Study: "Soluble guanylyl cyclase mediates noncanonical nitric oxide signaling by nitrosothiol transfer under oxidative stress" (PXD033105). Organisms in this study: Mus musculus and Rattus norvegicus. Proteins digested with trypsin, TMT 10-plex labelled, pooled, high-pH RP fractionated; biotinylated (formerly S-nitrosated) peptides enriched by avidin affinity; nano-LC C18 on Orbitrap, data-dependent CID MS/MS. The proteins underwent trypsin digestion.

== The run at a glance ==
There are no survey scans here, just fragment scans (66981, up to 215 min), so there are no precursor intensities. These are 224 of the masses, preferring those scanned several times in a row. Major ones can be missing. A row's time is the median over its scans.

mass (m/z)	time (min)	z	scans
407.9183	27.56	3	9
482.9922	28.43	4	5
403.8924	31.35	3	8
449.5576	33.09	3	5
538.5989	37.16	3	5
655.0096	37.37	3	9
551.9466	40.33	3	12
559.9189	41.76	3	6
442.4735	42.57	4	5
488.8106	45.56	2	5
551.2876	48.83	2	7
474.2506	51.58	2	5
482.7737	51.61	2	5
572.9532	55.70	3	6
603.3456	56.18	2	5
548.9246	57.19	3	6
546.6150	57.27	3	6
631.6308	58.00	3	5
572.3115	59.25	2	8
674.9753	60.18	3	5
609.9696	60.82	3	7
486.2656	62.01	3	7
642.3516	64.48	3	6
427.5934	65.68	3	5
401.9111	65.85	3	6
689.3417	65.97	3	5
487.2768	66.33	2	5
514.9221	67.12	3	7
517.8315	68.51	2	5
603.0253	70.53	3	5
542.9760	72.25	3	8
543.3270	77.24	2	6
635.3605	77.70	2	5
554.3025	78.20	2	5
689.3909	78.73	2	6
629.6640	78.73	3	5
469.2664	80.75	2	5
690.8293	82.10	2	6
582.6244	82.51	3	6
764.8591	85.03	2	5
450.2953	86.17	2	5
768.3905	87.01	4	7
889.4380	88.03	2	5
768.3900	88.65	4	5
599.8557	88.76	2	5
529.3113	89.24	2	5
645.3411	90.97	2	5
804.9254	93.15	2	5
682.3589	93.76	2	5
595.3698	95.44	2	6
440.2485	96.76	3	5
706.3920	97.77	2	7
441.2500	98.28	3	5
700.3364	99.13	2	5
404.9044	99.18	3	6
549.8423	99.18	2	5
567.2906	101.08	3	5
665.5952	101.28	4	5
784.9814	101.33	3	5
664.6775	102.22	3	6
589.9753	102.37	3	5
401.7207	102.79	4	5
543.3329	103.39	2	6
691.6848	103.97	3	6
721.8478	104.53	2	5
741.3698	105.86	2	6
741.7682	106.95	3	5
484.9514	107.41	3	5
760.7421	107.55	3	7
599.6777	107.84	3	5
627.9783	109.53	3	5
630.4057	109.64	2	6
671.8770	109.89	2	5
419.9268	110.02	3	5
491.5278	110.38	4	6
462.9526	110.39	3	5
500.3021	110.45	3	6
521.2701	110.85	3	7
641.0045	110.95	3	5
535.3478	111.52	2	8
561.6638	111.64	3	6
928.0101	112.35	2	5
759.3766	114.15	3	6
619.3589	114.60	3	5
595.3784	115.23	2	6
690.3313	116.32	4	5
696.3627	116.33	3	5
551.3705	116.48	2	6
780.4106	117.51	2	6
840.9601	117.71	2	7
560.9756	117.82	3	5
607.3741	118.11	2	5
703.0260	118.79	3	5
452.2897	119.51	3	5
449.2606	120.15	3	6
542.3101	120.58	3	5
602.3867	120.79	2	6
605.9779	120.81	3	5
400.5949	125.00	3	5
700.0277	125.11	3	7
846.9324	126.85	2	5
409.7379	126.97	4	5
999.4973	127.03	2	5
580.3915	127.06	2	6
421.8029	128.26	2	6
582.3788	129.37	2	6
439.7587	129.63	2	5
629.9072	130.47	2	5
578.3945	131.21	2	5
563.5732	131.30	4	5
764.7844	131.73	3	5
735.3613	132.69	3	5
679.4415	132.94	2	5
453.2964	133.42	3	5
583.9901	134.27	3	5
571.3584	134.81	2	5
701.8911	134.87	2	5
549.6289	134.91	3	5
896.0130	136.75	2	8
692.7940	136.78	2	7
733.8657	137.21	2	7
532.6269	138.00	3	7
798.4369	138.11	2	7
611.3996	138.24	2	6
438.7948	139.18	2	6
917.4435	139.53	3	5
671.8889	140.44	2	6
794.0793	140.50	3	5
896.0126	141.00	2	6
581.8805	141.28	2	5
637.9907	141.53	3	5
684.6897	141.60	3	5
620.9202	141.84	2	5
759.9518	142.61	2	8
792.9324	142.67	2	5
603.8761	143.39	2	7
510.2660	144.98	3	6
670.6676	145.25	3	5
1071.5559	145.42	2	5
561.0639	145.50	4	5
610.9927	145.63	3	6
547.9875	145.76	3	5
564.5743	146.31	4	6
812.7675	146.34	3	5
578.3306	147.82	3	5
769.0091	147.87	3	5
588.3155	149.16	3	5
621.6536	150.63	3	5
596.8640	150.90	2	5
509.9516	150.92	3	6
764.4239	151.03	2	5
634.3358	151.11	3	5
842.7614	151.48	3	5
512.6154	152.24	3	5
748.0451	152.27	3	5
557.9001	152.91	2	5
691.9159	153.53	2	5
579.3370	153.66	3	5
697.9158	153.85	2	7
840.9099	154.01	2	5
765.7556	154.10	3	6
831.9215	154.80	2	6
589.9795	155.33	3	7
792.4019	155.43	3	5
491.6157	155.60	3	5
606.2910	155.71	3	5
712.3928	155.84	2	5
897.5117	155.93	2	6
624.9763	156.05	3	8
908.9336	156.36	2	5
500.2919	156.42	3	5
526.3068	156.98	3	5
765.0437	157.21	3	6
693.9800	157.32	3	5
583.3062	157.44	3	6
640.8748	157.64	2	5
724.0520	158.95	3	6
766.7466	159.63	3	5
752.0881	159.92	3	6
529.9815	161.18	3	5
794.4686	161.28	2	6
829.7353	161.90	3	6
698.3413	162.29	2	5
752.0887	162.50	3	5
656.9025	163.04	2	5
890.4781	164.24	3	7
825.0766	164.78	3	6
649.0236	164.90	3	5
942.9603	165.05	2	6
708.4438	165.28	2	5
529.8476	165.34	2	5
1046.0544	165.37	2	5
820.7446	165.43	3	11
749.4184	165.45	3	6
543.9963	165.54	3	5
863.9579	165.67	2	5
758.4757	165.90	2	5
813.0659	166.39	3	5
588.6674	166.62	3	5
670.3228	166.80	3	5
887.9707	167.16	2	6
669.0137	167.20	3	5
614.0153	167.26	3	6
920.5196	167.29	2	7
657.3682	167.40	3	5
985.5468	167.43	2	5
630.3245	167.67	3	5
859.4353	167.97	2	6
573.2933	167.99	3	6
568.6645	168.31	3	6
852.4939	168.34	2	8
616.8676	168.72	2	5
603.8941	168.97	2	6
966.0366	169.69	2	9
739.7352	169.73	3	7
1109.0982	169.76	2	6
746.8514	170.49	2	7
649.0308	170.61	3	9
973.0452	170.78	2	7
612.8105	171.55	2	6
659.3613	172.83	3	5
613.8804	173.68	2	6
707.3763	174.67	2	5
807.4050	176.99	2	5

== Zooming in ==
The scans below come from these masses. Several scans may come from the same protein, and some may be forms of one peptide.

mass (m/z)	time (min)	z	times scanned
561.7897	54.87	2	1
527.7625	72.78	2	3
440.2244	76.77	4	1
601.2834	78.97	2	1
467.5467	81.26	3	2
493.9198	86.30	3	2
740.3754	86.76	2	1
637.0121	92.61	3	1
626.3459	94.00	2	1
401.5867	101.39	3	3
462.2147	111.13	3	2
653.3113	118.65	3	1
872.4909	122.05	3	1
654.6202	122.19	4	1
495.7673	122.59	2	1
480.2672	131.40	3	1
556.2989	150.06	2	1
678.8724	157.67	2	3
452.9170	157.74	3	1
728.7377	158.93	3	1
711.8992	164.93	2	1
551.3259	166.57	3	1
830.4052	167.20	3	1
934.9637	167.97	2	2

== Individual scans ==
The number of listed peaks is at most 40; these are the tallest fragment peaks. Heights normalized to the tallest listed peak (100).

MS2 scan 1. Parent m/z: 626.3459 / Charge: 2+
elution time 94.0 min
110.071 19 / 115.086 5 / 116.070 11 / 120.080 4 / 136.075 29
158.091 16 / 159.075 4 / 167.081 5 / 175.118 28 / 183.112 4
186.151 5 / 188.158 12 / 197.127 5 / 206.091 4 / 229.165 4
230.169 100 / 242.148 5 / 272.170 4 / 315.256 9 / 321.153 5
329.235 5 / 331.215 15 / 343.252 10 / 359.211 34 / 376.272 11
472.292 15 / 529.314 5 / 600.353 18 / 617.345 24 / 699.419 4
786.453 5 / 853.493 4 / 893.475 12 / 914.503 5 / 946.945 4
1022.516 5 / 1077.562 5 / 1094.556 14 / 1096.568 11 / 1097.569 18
Leading candidate: [TMT6plex]-EIQVSQYR - 0.99
From: REST corepressor 2 (Rcor2, Q5FWT8, Rattus norvegicus)
Marked peaks:
mz,ion
175.118,y1
893.475,y7
359.211,b1
472.292,b2
600.353,b3
699.419,b4
786.453,b5
914.503,b6
1077.562,b7
158.091,y1-NH3
321.153,y2-NH3
331.215,a1
617.345,prec-H2O++
242.148,int. IQ
136.075,immonium Y
230.169,whole tag

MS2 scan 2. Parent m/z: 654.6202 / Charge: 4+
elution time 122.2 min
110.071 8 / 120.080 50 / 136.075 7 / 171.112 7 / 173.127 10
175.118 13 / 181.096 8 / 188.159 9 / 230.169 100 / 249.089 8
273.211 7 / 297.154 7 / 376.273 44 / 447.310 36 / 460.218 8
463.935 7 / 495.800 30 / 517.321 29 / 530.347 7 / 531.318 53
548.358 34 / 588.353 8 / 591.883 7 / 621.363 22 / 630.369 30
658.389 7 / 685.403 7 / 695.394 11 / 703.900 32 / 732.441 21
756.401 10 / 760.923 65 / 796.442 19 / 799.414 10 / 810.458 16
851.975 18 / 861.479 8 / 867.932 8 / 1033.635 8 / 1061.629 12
Leading candidate: [TMT6plex]-TK[TMT6plex]STGGAPTFNVTVTM[Oxidation]TAK[TMT6plex] - 0.99
From: Profilin-1 (Pfn1, P62963, Rattus norvegicus)
Marked peaks:
mz,ion
376.273,y1
447.310,y2
548.358,y3
695.394,y4
796.442,y5
495.800,b6++
1061.629,b7
531.318,b7++
630.369,b9++
703.900,b10++
760.923,b11++
810.458,b12++
530.347,y3-H2O
732.441,y5-CH4SO
621.363,b9-H2O++
851.975,b13-H2O++
1033.635,a7
249.089,int. TM[Oxidation]
460.218,int. PTFN
120.080,immonium F
230.169,whole tag

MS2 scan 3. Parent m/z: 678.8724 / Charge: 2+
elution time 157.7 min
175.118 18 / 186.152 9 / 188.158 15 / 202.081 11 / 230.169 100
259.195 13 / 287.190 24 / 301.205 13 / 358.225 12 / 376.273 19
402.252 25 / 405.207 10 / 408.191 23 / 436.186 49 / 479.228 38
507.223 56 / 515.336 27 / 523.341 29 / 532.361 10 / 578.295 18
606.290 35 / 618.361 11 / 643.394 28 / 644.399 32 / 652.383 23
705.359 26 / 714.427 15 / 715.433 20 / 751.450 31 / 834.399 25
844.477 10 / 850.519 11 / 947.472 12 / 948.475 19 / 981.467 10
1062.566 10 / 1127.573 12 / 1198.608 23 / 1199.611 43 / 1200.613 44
Leading candidate: [TMT6plex]-GC[Methylthio]AVVEFK[TMT6plex] - 0.99
From: Heterogeneous nuclear ribonucleoprotein M (Hnrnpm, Q62826, Rattus norvegicus)
Marked peaks:
mz,ion
376.273,y1
523.341,y2
652.383,y3
751.450,y4
850.519,y5
287.190,b1
436.186,b2
507.223,b3
606.290,b4
705.359,b5
834.399,b6
981.467,b7
259.195,a1
408.191,a2
479.228,a3
578.295,a4
230.169,whole tag
Probable co-eluting peptide: [TMT6plex]-ATLQAEQLSNELVTER, charge 3, m/z 677.70; its peaks: y1 175.118, b2 402.252, y3 405.207, b3 515.336, b4 643.394, b5 714.427, y8 947.472

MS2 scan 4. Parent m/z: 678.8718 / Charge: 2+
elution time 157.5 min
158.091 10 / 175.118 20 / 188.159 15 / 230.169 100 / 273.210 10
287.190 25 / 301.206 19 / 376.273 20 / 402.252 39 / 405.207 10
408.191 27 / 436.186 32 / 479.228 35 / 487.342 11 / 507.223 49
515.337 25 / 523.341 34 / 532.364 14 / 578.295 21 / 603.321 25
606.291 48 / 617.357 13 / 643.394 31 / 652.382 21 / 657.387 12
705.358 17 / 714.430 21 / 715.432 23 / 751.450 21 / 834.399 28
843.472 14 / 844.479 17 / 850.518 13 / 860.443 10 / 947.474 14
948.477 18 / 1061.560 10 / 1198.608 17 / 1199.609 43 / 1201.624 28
Same precursor as scan 3 and at about the same time. The peaks in common include scan 3's b4, b5, b6, y1, y2, y3, y4 and y5.
Leading candidate: [TMT6plex]-GC[Methylthio]AVVEFK[TMT6plex] - 0.99
From: Heterogeneous nuclear ribonucleoprotein M (Hnrnpm, Q62826, Rattus norvegicus)
Marked peaks:
mz,ion
376.273,y1
523.341,y2
652.382,y3
751.450,y4
850.518,y5
287.190,b1
436.186,b2
507.223,b3
606.291,b4
705.358,b5
834.399,b6
408.191,a2
479.228,a3
578.295,a4
230.169,whole tag
Probable co-eluting peptide: [TMT6plex]-ATLQAEQLSNELVTER, charge 3, m/z 677.70; its peaks: y1 175.118, b2 402.252, y3 405.207, b3 515.337, y5 617.357, b4 643.394, b5 714.430, b6 843.472, y7 860.443, y8 947.474

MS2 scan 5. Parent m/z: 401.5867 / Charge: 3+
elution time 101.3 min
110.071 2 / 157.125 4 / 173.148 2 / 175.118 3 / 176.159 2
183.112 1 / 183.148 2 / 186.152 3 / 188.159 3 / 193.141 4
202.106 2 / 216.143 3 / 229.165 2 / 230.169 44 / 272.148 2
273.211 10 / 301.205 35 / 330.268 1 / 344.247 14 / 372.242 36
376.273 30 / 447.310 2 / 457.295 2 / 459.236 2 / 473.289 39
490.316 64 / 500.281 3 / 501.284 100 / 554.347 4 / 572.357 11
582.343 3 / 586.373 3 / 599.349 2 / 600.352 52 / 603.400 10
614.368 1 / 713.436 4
Leading candidate: [TMT6plex]-AAEVLNK[TMT6plex] - 0.99
From: Heterogeneous nuclear ribonucleoprotein M (Hnrnpm, Q62826, Rattus norvegicus)
Marked peaks:
mz,ion
376.273,y1
490.316,y2
603.400,y3
301.205,b1
372.242,b2
501.284,b3
600.352,b4
713.436,b5
586.373,y3-NH3
582.343,b4-H2O
273.211,a1
344.247,a2
473.289,a3
572.357,a4
230.169,whole tag

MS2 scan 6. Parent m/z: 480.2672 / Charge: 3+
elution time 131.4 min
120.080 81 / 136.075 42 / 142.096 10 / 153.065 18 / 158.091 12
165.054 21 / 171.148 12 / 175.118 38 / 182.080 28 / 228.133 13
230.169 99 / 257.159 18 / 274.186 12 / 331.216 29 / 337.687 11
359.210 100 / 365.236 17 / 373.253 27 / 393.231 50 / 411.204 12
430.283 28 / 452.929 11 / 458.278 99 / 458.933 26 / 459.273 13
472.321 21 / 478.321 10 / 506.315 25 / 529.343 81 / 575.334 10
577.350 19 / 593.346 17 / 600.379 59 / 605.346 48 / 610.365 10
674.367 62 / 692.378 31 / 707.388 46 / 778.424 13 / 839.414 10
Leading candidate: [TMT6plex]-EVFSM[Oxidation]AGVVVR - 0.99
From: Heterogeneous nuclear ribonucleoprotein M (Hnrnpm, Q62826, Rattus norvegicus)
Marked peaks:
mz,ion
175.118,y1
274.186,y2
373.253,y3
472.321,y4
529.343,y5
600.379,y6
359.210,b1
458.278,b2
605.346,b3
692.378,b4
839.414,b5
158.091,y1-NH3
257.159,y2-NH3
674.367,b4-H2O
331.216,a1
430.283,a2
577.350,a3
458.933,prec-CH4SO+++
228.133,int. AGV
120.080,immonium F
230.169,whole tag

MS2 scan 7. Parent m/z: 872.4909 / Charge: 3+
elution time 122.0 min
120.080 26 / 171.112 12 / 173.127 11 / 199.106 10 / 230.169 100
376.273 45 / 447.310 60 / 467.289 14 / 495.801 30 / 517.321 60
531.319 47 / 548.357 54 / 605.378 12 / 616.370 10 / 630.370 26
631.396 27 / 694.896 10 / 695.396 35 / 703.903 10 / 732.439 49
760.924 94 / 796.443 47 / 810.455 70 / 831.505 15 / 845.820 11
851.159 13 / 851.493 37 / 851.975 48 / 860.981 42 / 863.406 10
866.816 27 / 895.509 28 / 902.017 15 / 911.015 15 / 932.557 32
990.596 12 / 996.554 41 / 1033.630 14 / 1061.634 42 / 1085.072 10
Same neutral mass as scan 2, at another charge and at about the same time. Recurring here: scan 2's b10++, b11++, b12++, y1, y2, y3, y4 and y5.
Leading candidate: [TMT6plex]-TK[TMT6plex]STGGAPTFNVTVTM[Oxidation]TAK[TMT6plex] - 0.99
From: Profilin-1 (Pfn1, P62963, Rattus norvegicus)
Marked peaks:
mz,ion
376.273,y1
447.310,y2
548.357,y3
695.396,y4
796.443,y5
895.509,y6
996.554,y7
467.289,b5++
990.596,b6
495.801,b6++
1061.634,b7
531.319,b7++
630.370,b9++
703.903,b10++
760.924,b11++
810.455,b12++
860.981,b13++
1085.072,b17++
631.396,y4-CH4SO
732.439,y5-CH4SO
831.505,y6-CH4SO
932.557,y7-CH4SO
694.896,b10-H2O++
851.975,b13-H2O++
1033.630,a7
851.159,prec-CH4SO+++
866.816,prec-NH3+++
171.112,int. PT-CO
199.106,int. PT
120.080,immonium F
230.169,whole tag
851.493,prec-CH4SO+++ isotope

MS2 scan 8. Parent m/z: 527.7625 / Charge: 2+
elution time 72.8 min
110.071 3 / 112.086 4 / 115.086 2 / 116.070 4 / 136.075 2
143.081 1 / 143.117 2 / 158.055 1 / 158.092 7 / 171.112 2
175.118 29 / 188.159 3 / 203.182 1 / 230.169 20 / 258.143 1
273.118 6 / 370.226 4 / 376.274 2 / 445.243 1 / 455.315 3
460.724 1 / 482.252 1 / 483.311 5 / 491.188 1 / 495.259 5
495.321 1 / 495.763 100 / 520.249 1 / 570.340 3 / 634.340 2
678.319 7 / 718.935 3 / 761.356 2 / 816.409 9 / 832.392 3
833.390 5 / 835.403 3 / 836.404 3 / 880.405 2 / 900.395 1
Leading candidate: [TMT6plex]-M[Oxidation]GLSMDR - 0.95
From: Heterogeneous nuclear ribonucleoprotein M (Hnrnpm, Q62826, Rattus norvegicus) (or a close relative)
Marked peaks:
mz,ion
175.118,y1
678.319,y6
634.340,b4
880.405,b6
158.092,y1-NH3
273.118,y2-NH3
491.188,y4-NH3
370.226,b2-CH4SO
483.311,b3-CH4SO
816.409,b6-CH4SO
495.763,prec-CH4SO++
258.143,int. GLS
112.086,immonium R-NH3
230.169,whole tag

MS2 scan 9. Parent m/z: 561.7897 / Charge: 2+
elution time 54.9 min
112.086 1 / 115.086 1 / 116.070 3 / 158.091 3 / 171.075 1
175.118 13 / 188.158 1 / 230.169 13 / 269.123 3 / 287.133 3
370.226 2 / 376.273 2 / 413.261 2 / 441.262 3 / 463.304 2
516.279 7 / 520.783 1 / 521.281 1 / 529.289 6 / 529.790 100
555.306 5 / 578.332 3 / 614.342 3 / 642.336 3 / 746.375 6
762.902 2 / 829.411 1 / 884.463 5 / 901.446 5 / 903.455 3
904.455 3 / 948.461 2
Leading candidate: [TMT6plex]-M[Oxidation]GANSLER - 0.90
From: Heterogeneous nuclear ribonucleoprotein M (Hnrnpm, Q62826, Rattus norvegicus)
Marked peaks:
mz,ion
175.118,y1
746.375,y7
948.461,b7
158.091,y1-NH3
287.133,y2-NH3
370.226,b2-CH4SO
555.306,b4-CH4SO
884.463,b7-CH4SO
529.790,prec-CH4SO++
112.086,immonium R-NH3
230.169,whole tag

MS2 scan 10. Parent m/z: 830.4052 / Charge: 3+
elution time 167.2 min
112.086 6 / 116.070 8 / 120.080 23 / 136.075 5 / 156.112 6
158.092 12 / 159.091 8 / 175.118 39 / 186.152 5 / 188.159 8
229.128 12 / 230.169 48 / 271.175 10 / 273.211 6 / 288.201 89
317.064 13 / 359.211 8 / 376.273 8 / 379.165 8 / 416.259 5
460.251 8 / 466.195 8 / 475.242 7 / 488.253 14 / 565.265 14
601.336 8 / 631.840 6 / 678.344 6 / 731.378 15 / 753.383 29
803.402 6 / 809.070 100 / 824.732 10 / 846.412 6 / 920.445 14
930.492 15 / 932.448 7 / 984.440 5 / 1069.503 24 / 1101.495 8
Leading candidate: [TMT6plex]-C[Methylthio]SVIRDSLLQDGEFTM[Oxidation]DLR - 0.99
From: Profilin-1 (Pfn1, P62963, Rattus norvegicus)
Marked peaks:
mz,ion
175.118,y1
288.201,y2
984.440,y8
379.165,b1
466.195,b2
565.265,b3
678.344,b4
475.242,b6++
631.840,b9++
753.383,b11++
846.412,b13++
1101.495,b17++
158.092,y1-NH3
271.175,y2-NH3
920.445,y8-CH4SO
932.448,b6-NH3
809.070,prec-CH4SO+++
824.732,prec-NH3+++
112.086,immonium R-NH3
120.080,immonium F
230.169,whole tag

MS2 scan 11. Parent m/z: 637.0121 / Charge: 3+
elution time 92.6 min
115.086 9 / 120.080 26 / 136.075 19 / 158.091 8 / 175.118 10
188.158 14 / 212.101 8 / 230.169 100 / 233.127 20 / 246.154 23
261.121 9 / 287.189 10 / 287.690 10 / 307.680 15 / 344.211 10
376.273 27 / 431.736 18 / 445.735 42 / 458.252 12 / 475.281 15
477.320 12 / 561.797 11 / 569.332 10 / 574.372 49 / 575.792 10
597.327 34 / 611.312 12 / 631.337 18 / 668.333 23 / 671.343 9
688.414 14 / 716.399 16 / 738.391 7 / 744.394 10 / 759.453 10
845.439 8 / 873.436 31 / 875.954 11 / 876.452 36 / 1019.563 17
Leading candidate: [TMT6plex]-GGNRFEPYANPTK[TMT6plex] - 0.99
From: Heterogeneous nuclear ribonucleoprotein M (Hnrnpm, Q62826, Rattus norvegicus)
Marked peaks:
mz,ion
376.273,y1
477.320,y2
574.372,y3
287.690,y3++
688.414,y4
759.453,y5
1019.563,y7
287.189,b1
344.211,b2
458.252,b3
307.680,b4++
445.735,b6++
575.792,b8++
611.312,b9++
668.333,b10++
597.327,b4-NH3
744.394,b5-NH3
873.436,b6-NH3
631.337,prec-NH3+++
212.101,int. NP
233.127,int. PY-CO
261.121,int. PY
120.080,immonium F
136.075,immonium Y
230.169,whole tag

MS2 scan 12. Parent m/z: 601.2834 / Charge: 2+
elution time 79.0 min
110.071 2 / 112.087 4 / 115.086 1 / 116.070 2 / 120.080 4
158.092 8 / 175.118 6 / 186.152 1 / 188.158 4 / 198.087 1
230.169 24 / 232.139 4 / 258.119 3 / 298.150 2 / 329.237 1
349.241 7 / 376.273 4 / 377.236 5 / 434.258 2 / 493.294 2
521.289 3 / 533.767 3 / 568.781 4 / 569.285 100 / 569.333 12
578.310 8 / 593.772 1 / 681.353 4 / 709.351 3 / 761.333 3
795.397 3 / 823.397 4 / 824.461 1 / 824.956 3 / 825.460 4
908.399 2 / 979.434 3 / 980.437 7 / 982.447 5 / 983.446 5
Leading candidate: [TMT6plex]-FGSGMNM[Oxidation]GR - 0.98
From: Heterogeneous nuclear ribonucleoprotein M (Hnrnpm, Q62826, Rattus norvegicus)
Marked peaks:
mz,ion
175.118,y1
232.139,y2
377.236,b1
434.258,b2
521.289,b3
578.310,b4
709.351,b5
823.397,b6
158.092,y1-NH3
761.333,y8-CH4SO
349.241,a1
493.294,a3
681.353,a5
795.397,a6
569.285,prec-CH4SO++
112.087,immonium R-NH3
120.080,immonium F
230.169,whole tag

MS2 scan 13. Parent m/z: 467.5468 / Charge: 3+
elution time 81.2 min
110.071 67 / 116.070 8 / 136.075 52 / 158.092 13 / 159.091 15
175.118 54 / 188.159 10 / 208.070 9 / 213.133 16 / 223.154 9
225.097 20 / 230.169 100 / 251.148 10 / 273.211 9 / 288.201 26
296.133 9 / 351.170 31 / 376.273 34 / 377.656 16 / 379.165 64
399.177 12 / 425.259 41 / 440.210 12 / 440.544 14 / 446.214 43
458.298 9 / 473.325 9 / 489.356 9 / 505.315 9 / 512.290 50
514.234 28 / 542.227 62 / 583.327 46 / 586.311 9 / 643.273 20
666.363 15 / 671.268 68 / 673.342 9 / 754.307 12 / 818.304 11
Leading candidate: [TMT6plex]-C[Methylthio]YEM[Oxidation]ASHLR - 0.99
From: Profilin-1 (Pfn1, P62963, Rattus norvegicus)
Marked peaks:
mz,ion
175.118,y1
288.201,y2
425.259,y3
213.133,y3++
512.290,y4
583.327,y5
379.165,b1
542.227,b2
671.268,b3
818.304,b4
158.092,y1-NH3
666.363,y6-CH4SO
754.307,b4-CH4SO
351.170,a1
514.234,a2
643.273,a3
446.214,prec-CH4SO+++
223.154,int. HL-CO
225.097,int. SH
251.148,int. HL
296.133,int. ASH
110.071,immonium H
136.075,immonium Y
230.169,whole tag

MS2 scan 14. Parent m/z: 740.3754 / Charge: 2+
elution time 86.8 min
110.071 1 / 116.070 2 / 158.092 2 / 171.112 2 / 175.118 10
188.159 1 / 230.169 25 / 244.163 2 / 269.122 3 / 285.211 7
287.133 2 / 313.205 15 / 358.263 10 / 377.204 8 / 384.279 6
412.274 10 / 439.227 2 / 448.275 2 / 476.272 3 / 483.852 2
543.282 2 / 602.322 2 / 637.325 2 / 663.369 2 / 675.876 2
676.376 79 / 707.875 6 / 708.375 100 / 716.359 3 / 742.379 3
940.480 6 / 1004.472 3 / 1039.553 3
Leading candidate: [TMT6plex]-M[Oxidation]VPTGM[Oxidation]GAGLER - 0.90
From: Heterogeneous nuclear ribonucleoprotein M (Hnrnpm, Q62826, Rattus norvegicus)
Marked peaks:
mz,ion
175.118,y1
602.322,y6
1004.472,y10
377.204,b1
476.272,b2
158.092,y1-NH3
287.133,y2-NH3
742.379,y8-CH4SO
940.480,y10-CH4SO
1039.553,y11-CH4SO
412.274,b2-CH4SO
448.275,a2
708.375,prec-CH4SO++
230.169,whole tag

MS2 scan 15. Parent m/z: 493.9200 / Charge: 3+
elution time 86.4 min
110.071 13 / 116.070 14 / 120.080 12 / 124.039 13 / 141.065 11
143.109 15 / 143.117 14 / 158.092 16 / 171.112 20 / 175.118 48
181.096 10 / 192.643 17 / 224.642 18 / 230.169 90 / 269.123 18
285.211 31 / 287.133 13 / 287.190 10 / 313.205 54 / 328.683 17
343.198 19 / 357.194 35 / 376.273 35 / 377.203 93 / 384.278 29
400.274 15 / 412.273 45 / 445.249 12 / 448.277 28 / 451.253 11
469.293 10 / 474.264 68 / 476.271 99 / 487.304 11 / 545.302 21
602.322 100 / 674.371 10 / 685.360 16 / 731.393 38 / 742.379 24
Same neutral mass as scan 14, at another charge and at about the same time. The peaks in common include that scan's b1, b2, y1 and y6.
Leading candidate: [TMT6plex]-M[Oxidation]VPTGM[Oxidation]GAGLER - 0.99
From: Heterogeneous nuclear ribonucleoprotein M (Hnrnpm, Q62826, Rattus norvegicus)
Marked peaks:
mz,ion
175.118,y1
474.264,y4
545.302,y5
602.322,y6
377.203,b1
476.271,b2
674.371,b4
731.393,b5
158.092,y1-NH3
287.133,y2-NH3
685.360,y7-CH4SO
742.379,y8-CH4SO
412.273,b2-CH4SO
448.277,a2
143.117,int. GL-CO
171.112,int. GL
230.169,whole tag

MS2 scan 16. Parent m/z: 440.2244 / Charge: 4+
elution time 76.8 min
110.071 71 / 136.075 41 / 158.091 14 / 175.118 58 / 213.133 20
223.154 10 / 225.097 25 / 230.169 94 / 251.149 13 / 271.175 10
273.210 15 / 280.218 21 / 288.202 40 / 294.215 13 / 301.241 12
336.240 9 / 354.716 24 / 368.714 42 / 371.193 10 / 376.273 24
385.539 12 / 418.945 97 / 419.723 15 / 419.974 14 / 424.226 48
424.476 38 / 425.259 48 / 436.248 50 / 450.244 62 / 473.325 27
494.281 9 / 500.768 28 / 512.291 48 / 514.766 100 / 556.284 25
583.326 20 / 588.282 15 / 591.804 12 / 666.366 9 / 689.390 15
Against scan 13, the neutral mass is about 357.25 Da heavier. Recurring here: scan 13's y1, y2, y3, y3++, y4 and y5.
Leading candidate: [TMT6plex]-K[TMT6plex]C[Methylthio]YEM[Oxidation]ASHLR - 0.99
From: Profilin-1 (Pfn1, P62963, Rattus norvegicus)
Marked peaks:
mz,ion
175.118,y1
288.202,y2
425.259,y3
213.133,y3++
512.291,y4
583.326,y5
294.215,b1++
368.714,b2++
450.244,b3++
514.766,b4++
588.282,b5++
158.091,y1-NH3
271.175,y2-NH3
494.281,y4-H2O
666.366,y6-CH4SO
424.226,prec-CH4SO++++
223.154,int. HL-CO
225.097,int. SH
251.149,int. HL
110.071,immonium H
136.075,immonium Y
230.169,whole tag
424.476,prec-CH4SO++++ isotope

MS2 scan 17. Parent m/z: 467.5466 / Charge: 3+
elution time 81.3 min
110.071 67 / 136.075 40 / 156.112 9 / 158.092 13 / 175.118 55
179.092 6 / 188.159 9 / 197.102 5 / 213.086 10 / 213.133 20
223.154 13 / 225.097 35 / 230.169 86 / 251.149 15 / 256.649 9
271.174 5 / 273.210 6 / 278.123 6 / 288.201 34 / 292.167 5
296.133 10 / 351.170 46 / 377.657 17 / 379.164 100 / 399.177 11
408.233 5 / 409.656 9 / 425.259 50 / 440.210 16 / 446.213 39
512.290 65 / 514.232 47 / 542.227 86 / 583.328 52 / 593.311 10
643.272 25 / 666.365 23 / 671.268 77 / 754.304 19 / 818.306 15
The same precursor as scan 13 and at about the same time. Shared peaks include that scan's b3, b4, y1, y2, y3, y3++, y4 and y5.
Leading candidate: [TMT6plex]-C[Methylthio]YEM[Oxidation]ASHLR - 0.99
From: Profilin-1 (Pfn1, P62963, Rattus norvegicus)
Marked peaks:
mz,ion
175.118,y1
288.201,y2
425.259,y3
213.133,y3++
512.290,y4
256.649,y4++
583.328,y5
292.167,y5++
379.164,b1
542.227,b2
671.268,b3
818.306,b4
158.092,y1-NH3
271.174,y2-NH3
408.233,y3-NH3
666.365,y6-CH4SO
754.304,b4-CH4SO
351.170,a1
514.232,a2
643.272,a3
446.213,prec-CH4SO+++
197.102,int. SH-CO
223.154,int. HL-CO
225.097,int. SH
251.149,int. HL
278.123,int. ASH-H2O
296.133,int. ASH
110.071,immonium H
136.075,immonium Y
230.169,whole tag

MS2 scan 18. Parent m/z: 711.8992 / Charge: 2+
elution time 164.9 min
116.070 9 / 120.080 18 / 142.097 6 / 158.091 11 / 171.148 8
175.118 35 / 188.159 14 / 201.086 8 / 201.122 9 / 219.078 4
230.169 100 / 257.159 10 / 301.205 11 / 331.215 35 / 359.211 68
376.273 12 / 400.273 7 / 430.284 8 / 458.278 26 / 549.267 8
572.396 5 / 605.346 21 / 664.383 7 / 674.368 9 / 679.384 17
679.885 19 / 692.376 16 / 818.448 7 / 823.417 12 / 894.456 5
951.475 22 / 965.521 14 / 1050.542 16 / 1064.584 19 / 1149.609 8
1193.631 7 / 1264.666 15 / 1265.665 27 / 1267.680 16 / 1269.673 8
Relative to scan 6, this peptide measures about 16.00 Da lighter. Recurring here: scan 6's b1, b2, b3, b4 and y1. Shifted by that mass: scan 6's b5 to 823.417.
Leading candidate: [TMT6plex]-EVFSMAGVVVR - 0.99
From: Heterogeneous nuclear ribonucleoprotein M (Hnrnpm, Q62826, Rattus norvegicus)
Marked peaks:
mz,ion
175.118,y1
818.448,y8
965.521,y9
1064.584,y10
359.211,b1
458.278,b2
605.346,b3
692.376,b4
823.417,b5
894.456,b6
951.475,b7
1050.542,b8
1149.609,b9
158.091,y1-NH3
257.159,y2-NH3
674.368,b4-H2O
331.215,a1
430.284,a2
664.383,a4
219.078,int. SM
120.080,immonium F
230.169,whole tag

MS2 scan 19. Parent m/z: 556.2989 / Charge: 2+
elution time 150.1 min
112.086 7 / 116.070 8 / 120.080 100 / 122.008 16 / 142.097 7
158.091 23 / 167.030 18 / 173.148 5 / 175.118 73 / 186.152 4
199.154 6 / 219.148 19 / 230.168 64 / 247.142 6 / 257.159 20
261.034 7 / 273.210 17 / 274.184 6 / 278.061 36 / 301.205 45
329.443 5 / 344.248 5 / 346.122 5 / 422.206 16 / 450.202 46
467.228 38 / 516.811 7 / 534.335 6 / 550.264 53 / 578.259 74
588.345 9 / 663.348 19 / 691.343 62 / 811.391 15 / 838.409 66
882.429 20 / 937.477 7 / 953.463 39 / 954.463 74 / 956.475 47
Leading candidate: [TMT6plex]-AC[Methylthio]QIFVR - 0.99
From: Heterogeneous nuclear ribonucleoprotein M (Hnrnpm, Q62826, Rattus norvegicus)
Marked peaks:
mz,ion
175.118,y1
274.184,y2
534.335,y4
811.391,y6
301.205,b1
450.202,b2
578.259,b3
691.343,b4
838.409,b5
937.477,b6
158.091,y1-NH3
257.159,y2-NH3
273.210,a1
422.206,a2
550.264,a3
663.348,a4
219.148,int. FV-CO
247.142,int. FV
278.061,int. C[Methylthio]Q
112.086,immonium R-NH3
120.080,immonium F
230.168,whole tag

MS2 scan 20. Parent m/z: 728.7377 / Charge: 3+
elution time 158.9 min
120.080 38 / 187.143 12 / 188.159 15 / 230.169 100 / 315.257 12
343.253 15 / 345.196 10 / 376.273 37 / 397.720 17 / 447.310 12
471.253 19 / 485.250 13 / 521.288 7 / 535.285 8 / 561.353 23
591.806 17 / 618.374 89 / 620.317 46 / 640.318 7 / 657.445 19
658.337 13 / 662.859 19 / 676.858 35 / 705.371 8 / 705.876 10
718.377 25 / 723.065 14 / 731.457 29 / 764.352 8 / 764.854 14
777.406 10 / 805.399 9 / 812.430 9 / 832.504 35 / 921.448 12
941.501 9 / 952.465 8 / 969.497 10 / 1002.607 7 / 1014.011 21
Leading candidate: [TMT6plex]-DRSSFFVNGLTLGGQK[TMT6plex] - 0.99
From: Profilin-1 (Pfn1, P62963, Rattus norvegicus)
Marked peaks:
mz,ion
376.273,y1
561.353,y3
618.374,y4
731.457,y5
832.504,y6
1002.607,y8
345.196,b1
969.497,b6
485.250,b6++
591.806,b8++
620.317,b9++
676.858,b10++
812.430,b13++
658.337,b4-NH3
805.399,b5-NH3
952.465,b6-NH3
718.377,b11-H2O++
941.501,a6
723.065,prec-NH3+++
120.080,immonium F
230.169,whole tag

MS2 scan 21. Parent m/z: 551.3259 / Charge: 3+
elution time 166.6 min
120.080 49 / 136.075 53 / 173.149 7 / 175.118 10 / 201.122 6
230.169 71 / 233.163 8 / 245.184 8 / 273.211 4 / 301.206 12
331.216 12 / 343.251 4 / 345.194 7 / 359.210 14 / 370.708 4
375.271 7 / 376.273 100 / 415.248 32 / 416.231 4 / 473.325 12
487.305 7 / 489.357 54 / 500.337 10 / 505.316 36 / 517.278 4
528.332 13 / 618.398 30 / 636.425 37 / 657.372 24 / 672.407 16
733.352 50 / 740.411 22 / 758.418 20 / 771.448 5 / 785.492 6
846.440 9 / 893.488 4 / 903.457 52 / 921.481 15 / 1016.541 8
Leading candidate: [TMT6plex]-ETGTDLGIFIK[TMT6plex] - 0.98
From: Partitioning defective 3 homolog B (Pard3b, Q9CSB4, Mus musculus)
Marked peaks:
mz,ion
376.273,y1
489.357,y2
245.184,y2++
636.425,y3
359.210,b1
517.278,b3
733.352,b5
846.440,b6
903.457,b7
1016.541,b8
331.216,a1
120.080,immonium F
230.169,whole tag

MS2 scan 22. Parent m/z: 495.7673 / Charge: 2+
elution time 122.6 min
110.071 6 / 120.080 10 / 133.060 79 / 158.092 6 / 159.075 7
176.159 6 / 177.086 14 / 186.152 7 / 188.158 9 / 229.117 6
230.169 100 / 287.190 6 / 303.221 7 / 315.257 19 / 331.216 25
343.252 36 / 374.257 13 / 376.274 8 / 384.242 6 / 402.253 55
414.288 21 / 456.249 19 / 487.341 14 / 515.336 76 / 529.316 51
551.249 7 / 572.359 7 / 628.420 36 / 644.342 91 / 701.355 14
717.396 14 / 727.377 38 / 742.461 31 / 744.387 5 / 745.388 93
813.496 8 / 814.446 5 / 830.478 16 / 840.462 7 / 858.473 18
Leading candidate: [TMT6plex]-LADDTLN - 0.99
From: Protein arginine N-methyltransferase 7 (Prmt7, Q5U4E8, Rattus norvegicus)
Marked peaks:
mz,ion
133.060,y1
343.252,b1
414.288,b2
529.316,b3
644.342,b4
745.388,b5
858.473,b6
229.117,y2-NH3
727.377,b5-H2O
840.462,b6-H2O
315.257,a1
717.396,a5
830.478,a6
230.169,whole tag

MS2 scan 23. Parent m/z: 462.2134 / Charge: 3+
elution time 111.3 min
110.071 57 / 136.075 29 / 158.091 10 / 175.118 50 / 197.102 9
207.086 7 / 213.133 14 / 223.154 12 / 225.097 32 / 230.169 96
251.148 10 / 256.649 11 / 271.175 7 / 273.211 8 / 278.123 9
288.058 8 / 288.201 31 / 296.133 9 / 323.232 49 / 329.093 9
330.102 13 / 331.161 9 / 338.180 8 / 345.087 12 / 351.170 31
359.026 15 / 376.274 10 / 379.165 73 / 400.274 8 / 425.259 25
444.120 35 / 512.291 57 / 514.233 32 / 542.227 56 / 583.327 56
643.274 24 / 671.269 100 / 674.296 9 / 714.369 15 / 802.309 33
Relative to scan 17, the neutral mass is about 16.00 Da lighter. Recurring here: that scan's b3, y1, y2, y3, y3++, y4, y4++ and y5. Moved by the same mass: scan 17's b4 to 802.309.
Leading candidate: [TMT6plex]-C[Methylthio]YEMASHLR - 0.99
From: Profilin-1 (Pfn1, P62963, Rattus norvegicus)
Marked peaks:
mz,ion
175.118,y1
288.201,y2
425.259,y3
213.133,y3++
512.291,y4
256.649,y4++
583.327,y5
714.369,y6
379.165,b1
542.227,b2
671.269,b3
802.309,b4
158.091,y1-NH3
271.175,y2-NH3
351.170,a1
514.233,a2
643.274,a3
197.102,int. SH-CO
207.086,int. SH-H2O
223.154,int. HL-CO
225.097,int. SH
251.148,int. HL
278.123,int. ASH-H2O
296.133,int. ASH
338.180,int. SHL
110.071,immonium H
136.075,immonium Y
230.169,whole tag

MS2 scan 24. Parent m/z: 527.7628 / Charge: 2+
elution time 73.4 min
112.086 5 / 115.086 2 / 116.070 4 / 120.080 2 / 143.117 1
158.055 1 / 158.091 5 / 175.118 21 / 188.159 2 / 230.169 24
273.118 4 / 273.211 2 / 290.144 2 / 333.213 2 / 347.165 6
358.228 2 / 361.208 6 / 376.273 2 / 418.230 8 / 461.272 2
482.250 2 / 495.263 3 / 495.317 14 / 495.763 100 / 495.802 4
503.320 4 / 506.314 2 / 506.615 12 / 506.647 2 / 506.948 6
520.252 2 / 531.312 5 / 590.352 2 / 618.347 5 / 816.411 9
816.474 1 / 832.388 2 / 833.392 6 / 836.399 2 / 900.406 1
Leading candidate: [TMT6plex]-MGLSM[Oxidation]DR - 0.99
From: Heterogeneous nuclear ribonucleoprotein M (Hnrnpm, Q62826, Rattus norvegicus) (or a close relative)
Marked peaks:
mz,ion
175.118,y1
290.144,y2
361.208,b1
418.230,b2
531.312,b3
618.347,b4
158.091,y1-NH3
273.118,y2-NH3
816.411,b6-CH4SO
333.213,a1
503.320,a3
590.352,a4
495.763,prec-CH4SO++
112.086,immonium R-NH3
230.169,whole tag

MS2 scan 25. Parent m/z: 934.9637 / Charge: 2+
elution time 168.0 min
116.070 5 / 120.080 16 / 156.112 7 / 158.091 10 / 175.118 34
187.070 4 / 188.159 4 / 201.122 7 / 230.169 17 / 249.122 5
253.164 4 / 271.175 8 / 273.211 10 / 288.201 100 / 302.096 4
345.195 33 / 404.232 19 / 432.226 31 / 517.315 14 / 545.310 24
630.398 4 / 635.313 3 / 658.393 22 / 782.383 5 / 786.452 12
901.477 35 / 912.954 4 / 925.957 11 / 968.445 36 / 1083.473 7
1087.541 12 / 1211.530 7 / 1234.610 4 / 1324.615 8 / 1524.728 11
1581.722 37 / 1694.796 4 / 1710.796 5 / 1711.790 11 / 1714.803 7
Leading candidate: [TMT6plex]-DSLLQDGEFTMDLR - 0.99
From: Profilin-1 (Pfn1, P62963, Rattus norvegicus)
Marked peaks:
mz,ion
175.118,y1
288.201,y2
635.313,y5
782.383,y6
968.445,y8
1083.473,y9
1211.530,y10
1324.615,y11
1524.728,y13
345.195,b1
432.226,b2
545.310,b3
658.393,b4
786.452,b5
901.477,b6
1087.541,b8
1234.610,b9
1581.722,b12
1694.796,b13
158.091,y1-NH3
271.175,y2-NH3
404.232,a2
517.315,a3
630.398,a4
925.957,prec-H2O++
187.070,int. GE
201.122,int. SL
249.122,int. FT
302.096,int. DGE
120.080,immonium F
230.169,whole tag

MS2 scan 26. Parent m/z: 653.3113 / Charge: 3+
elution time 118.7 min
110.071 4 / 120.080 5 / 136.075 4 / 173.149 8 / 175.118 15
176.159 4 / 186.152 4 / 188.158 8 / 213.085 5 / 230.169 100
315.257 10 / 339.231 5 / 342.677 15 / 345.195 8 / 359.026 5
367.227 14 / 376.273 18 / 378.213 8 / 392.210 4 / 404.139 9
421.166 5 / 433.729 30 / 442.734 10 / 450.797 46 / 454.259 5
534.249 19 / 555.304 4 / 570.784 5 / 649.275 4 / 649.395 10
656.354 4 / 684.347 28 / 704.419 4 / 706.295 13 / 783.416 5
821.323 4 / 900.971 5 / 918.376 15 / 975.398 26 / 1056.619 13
Leading candidate: [TMT6plex]-HSTEVTVGPDGDLPC[Methylthio]R - 0.99
From: Protein arginine N-methyltransferase 7 (Prmt7, Q5U4E8, Rattus norvegicus)
Marked peaks:
mz,ion
175.118,y1
421.166,y3
534.249,y4
649.275,y5
706.295,y6
821.323,y7
918.376,y8
975.398,y9
367.227,b1
454.259,b2
555.304,b3
684.347,b4
342.677,b4++
783.416,b5
392.210,b5++
442.734,b6++
404.139,y3-NH3
433.729,b6-H2O++
339.231,a1
656.354,a4
213.085,int. PD
110.071,immonium H
230.169,whole tag

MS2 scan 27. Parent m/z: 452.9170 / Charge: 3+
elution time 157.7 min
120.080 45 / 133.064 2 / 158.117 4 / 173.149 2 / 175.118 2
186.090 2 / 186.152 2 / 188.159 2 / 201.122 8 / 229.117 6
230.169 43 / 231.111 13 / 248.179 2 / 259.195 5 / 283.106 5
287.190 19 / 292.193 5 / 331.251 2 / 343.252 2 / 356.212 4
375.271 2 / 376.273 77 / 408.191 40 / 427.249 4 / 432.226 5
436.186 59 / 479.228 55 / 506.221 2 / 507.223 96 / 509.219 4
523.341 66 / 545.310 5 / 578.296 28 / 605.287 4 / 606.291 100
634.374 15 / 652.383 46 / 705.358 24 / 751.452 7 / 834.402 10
The same neutral mass as scan 4, in a different charge state and at about the same time. Recurring here: scan 4's b3, b4, b5, b6, y1, y2, y3 and y4.
Leading candidate: [TMT6plex]-GC[Methylthio]AVVEFK[TMT6plex] - 0.99
From: Heterogeneous nuclear ribonucleoprotein M (Hnrnpm, Q62826, Rattus norvegicus)
Marked peaks:
mz,ion
376.273,y1
523.341,y2
652.383,y3
751.452,y4
287.190,b1
436.186,b2
507.223,b3
606.291,b4
705.358,b5
834.402,b6
634.374,y3-H2O
259.195,a1
408.191,a2
479.228,a3
578.296,a4
201.122,int. VE-CO
229.117,int. VE
120.080,immonium F
230.169,whole tag

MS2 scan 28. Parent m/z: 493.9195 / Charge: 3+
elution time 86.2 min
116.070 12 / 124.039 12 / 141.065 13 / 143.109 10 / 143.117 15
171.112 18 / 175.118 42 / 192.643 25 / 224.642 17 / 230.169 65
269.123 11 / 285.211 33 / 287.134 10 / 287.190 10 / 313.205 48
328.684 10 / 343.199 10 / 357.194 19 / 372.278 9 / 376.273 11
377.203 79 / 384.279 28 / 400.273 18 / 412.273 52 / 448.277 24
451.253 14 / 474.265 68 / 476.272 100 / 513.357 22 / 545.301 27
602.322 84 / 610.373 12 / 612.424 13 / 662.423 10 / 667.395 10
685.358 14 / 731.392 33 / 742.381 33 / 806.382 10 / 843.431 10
Same neutral mass as scan 14, at another charge. Shared peaks include scan 14's b1, b2, y1 and y6.
Leading candidate: [TMT6plex]-M[Oxidation]VPTGM[Oxidation]GAGLER - 0.99
From: Heterogeneous nuclear ribonucleoprotein M (Hnrnpm, Q62826, Rattus norvegicus)
Marked peaks:
mz,ion
175.118,y1
474.265,y4
545.301,y5
602.322,y6
806.382,y8
377.203,b1
476.272,b2
731.392,b5
287.134,y2-NH3
685.358,y7-CH4SO
742.381,y8-CH4SO
843.431,y9-CH4SO
412.273,b2-CH4SO
610.373,b4-CH4SO
667.395,b5-CH4SO
448.277,a2
143.117,int. GL-CO
171.112,int. GL
230.169,whole tag

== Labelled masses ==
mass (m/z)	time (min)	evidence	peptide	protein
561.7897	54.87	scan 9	[TMT6plex]-M[Oxidation]GANSLER	Hnrnpm
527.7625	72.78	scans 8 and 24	[TMT6plex]-MGLSM[Oxidation]DR	Hnrnpm (or a close relative)
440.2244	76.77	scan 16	[TMT6plex]-K[TMT6plex]C[Methylthio]YEM[Oxidation]ASHLR	Pfn1
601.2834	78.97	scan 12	[TMT6plex]-FGSGMNM[Oxidation]GR	Hnrnpm
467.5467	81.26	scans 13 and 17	[TMT6plex]-C[Methylthio]YEM[Oxidation]ASHLR	Pfn1
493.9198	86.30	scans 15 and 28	[TMT6plex]-M[Oxidation]VPTGM[Oxidation]GAGLER	Hnrnpm
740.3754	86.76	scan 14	[TMT6plex]-M[Oxidation]VPTGM[Oxidation]GAGLER	Hnrnpm
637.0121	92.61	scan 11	[TMT6plex]-GGNRFEPYANPTK[TMT6plex]	Hnrnpm
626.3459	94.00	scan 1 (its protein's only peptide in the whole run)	[TMT6plex]-EIQVSQYR	Rcor2 (rests on one peptide)
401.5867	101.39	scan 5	[TMT6plex]-AAEVLNK[TMT6plex]	Hnrnpm
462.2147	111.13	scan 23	[TMT6plex]-C[Methylthio]YEMASHLR	Pfn1
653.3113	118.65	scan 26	[TMT6plex]-HSTEVTVGPDGDLPC[Methylthio]R	Prmt7
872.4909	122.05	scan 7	[TMT6plex]-TK[TMT6plex]STGGAPTFNVTVTM[Oxidation]TAK[TMT6plex]	Pfn1
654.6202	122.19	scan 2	[TMT6plex]-TK[TMT6plex]STGGAPTFNVTVTM[Oxidation]TAK[TMT6plex]	Pfn1
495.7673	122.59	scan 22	[TMT6plex]-LADDTLN	Prmt7
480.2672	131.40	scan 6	[TMT6plex]-EVFSM[Oxidation]AGVVVR	Hnrnpm
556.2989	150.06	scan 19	[TMT6plex]-AC[Methylthio]QIFVR	Hnrnpm
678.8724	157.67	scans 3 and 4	[TMT6plex]-GC[Methylthio]AVVEFK[TMT6plex]	Hnrnpm
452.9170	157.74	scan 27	[TMT6plex]-GC[Methylthio]AVVEFK[TMT6plex]	Hnrnpm
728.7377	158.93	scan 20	[TMT6plex]-DRSSFFVNGLTLGGQK[TMT6plex]	Pfn1
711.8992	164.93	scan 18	[TMT6plex]-EVFSMAGVVVR	Hnrnpm
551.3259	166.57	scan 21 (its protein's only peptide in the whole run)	[TMT6plex]-ETGTDLGIFIK[TMT6plex]	Pard3b (rests on one peptide)
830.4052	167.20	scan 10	[TMT6plex]-C[Methylthio]SVIRDSLLQDGEFTM[Oxidation]DLR	Pfn1
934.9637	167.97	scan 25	[TMT6plex]-DSLLQDGEFTMDLR	Pfn1

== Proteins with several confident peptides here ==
- Scans 2, 7, 10, 13, 16, 17, 20, 23 and 25: 6 peptides of Profilin-1 (Pfn1, P62963, Rattus norvegicus). These scans cover residues 55-108 and 127-136 of its 140 residues.
- Scans 3, 4, 5, 6, 8, 9, 11, 12, 14, 15, 18, 19, 24, 27 and 28: 9 peptides of Heterogeneous nuclear ribonucleoprotein M (Hnrnpm, Q62826, Rattus norvegicus). These scans cover residues 56-68, 112-119, 127-133, 182-192, 323-331, 485-503, 531-538 and 612-618 of its 690 residues. 1 of the peptides could also come from a close relative.
- Scans 22 and 26: 2 peptides of Protein arginine N-methyltransferase 7 (Prmt7, Q5U4E8, Rattus norvegicus). These scans cover residues 122-137 and 687-693 of its 693 residues.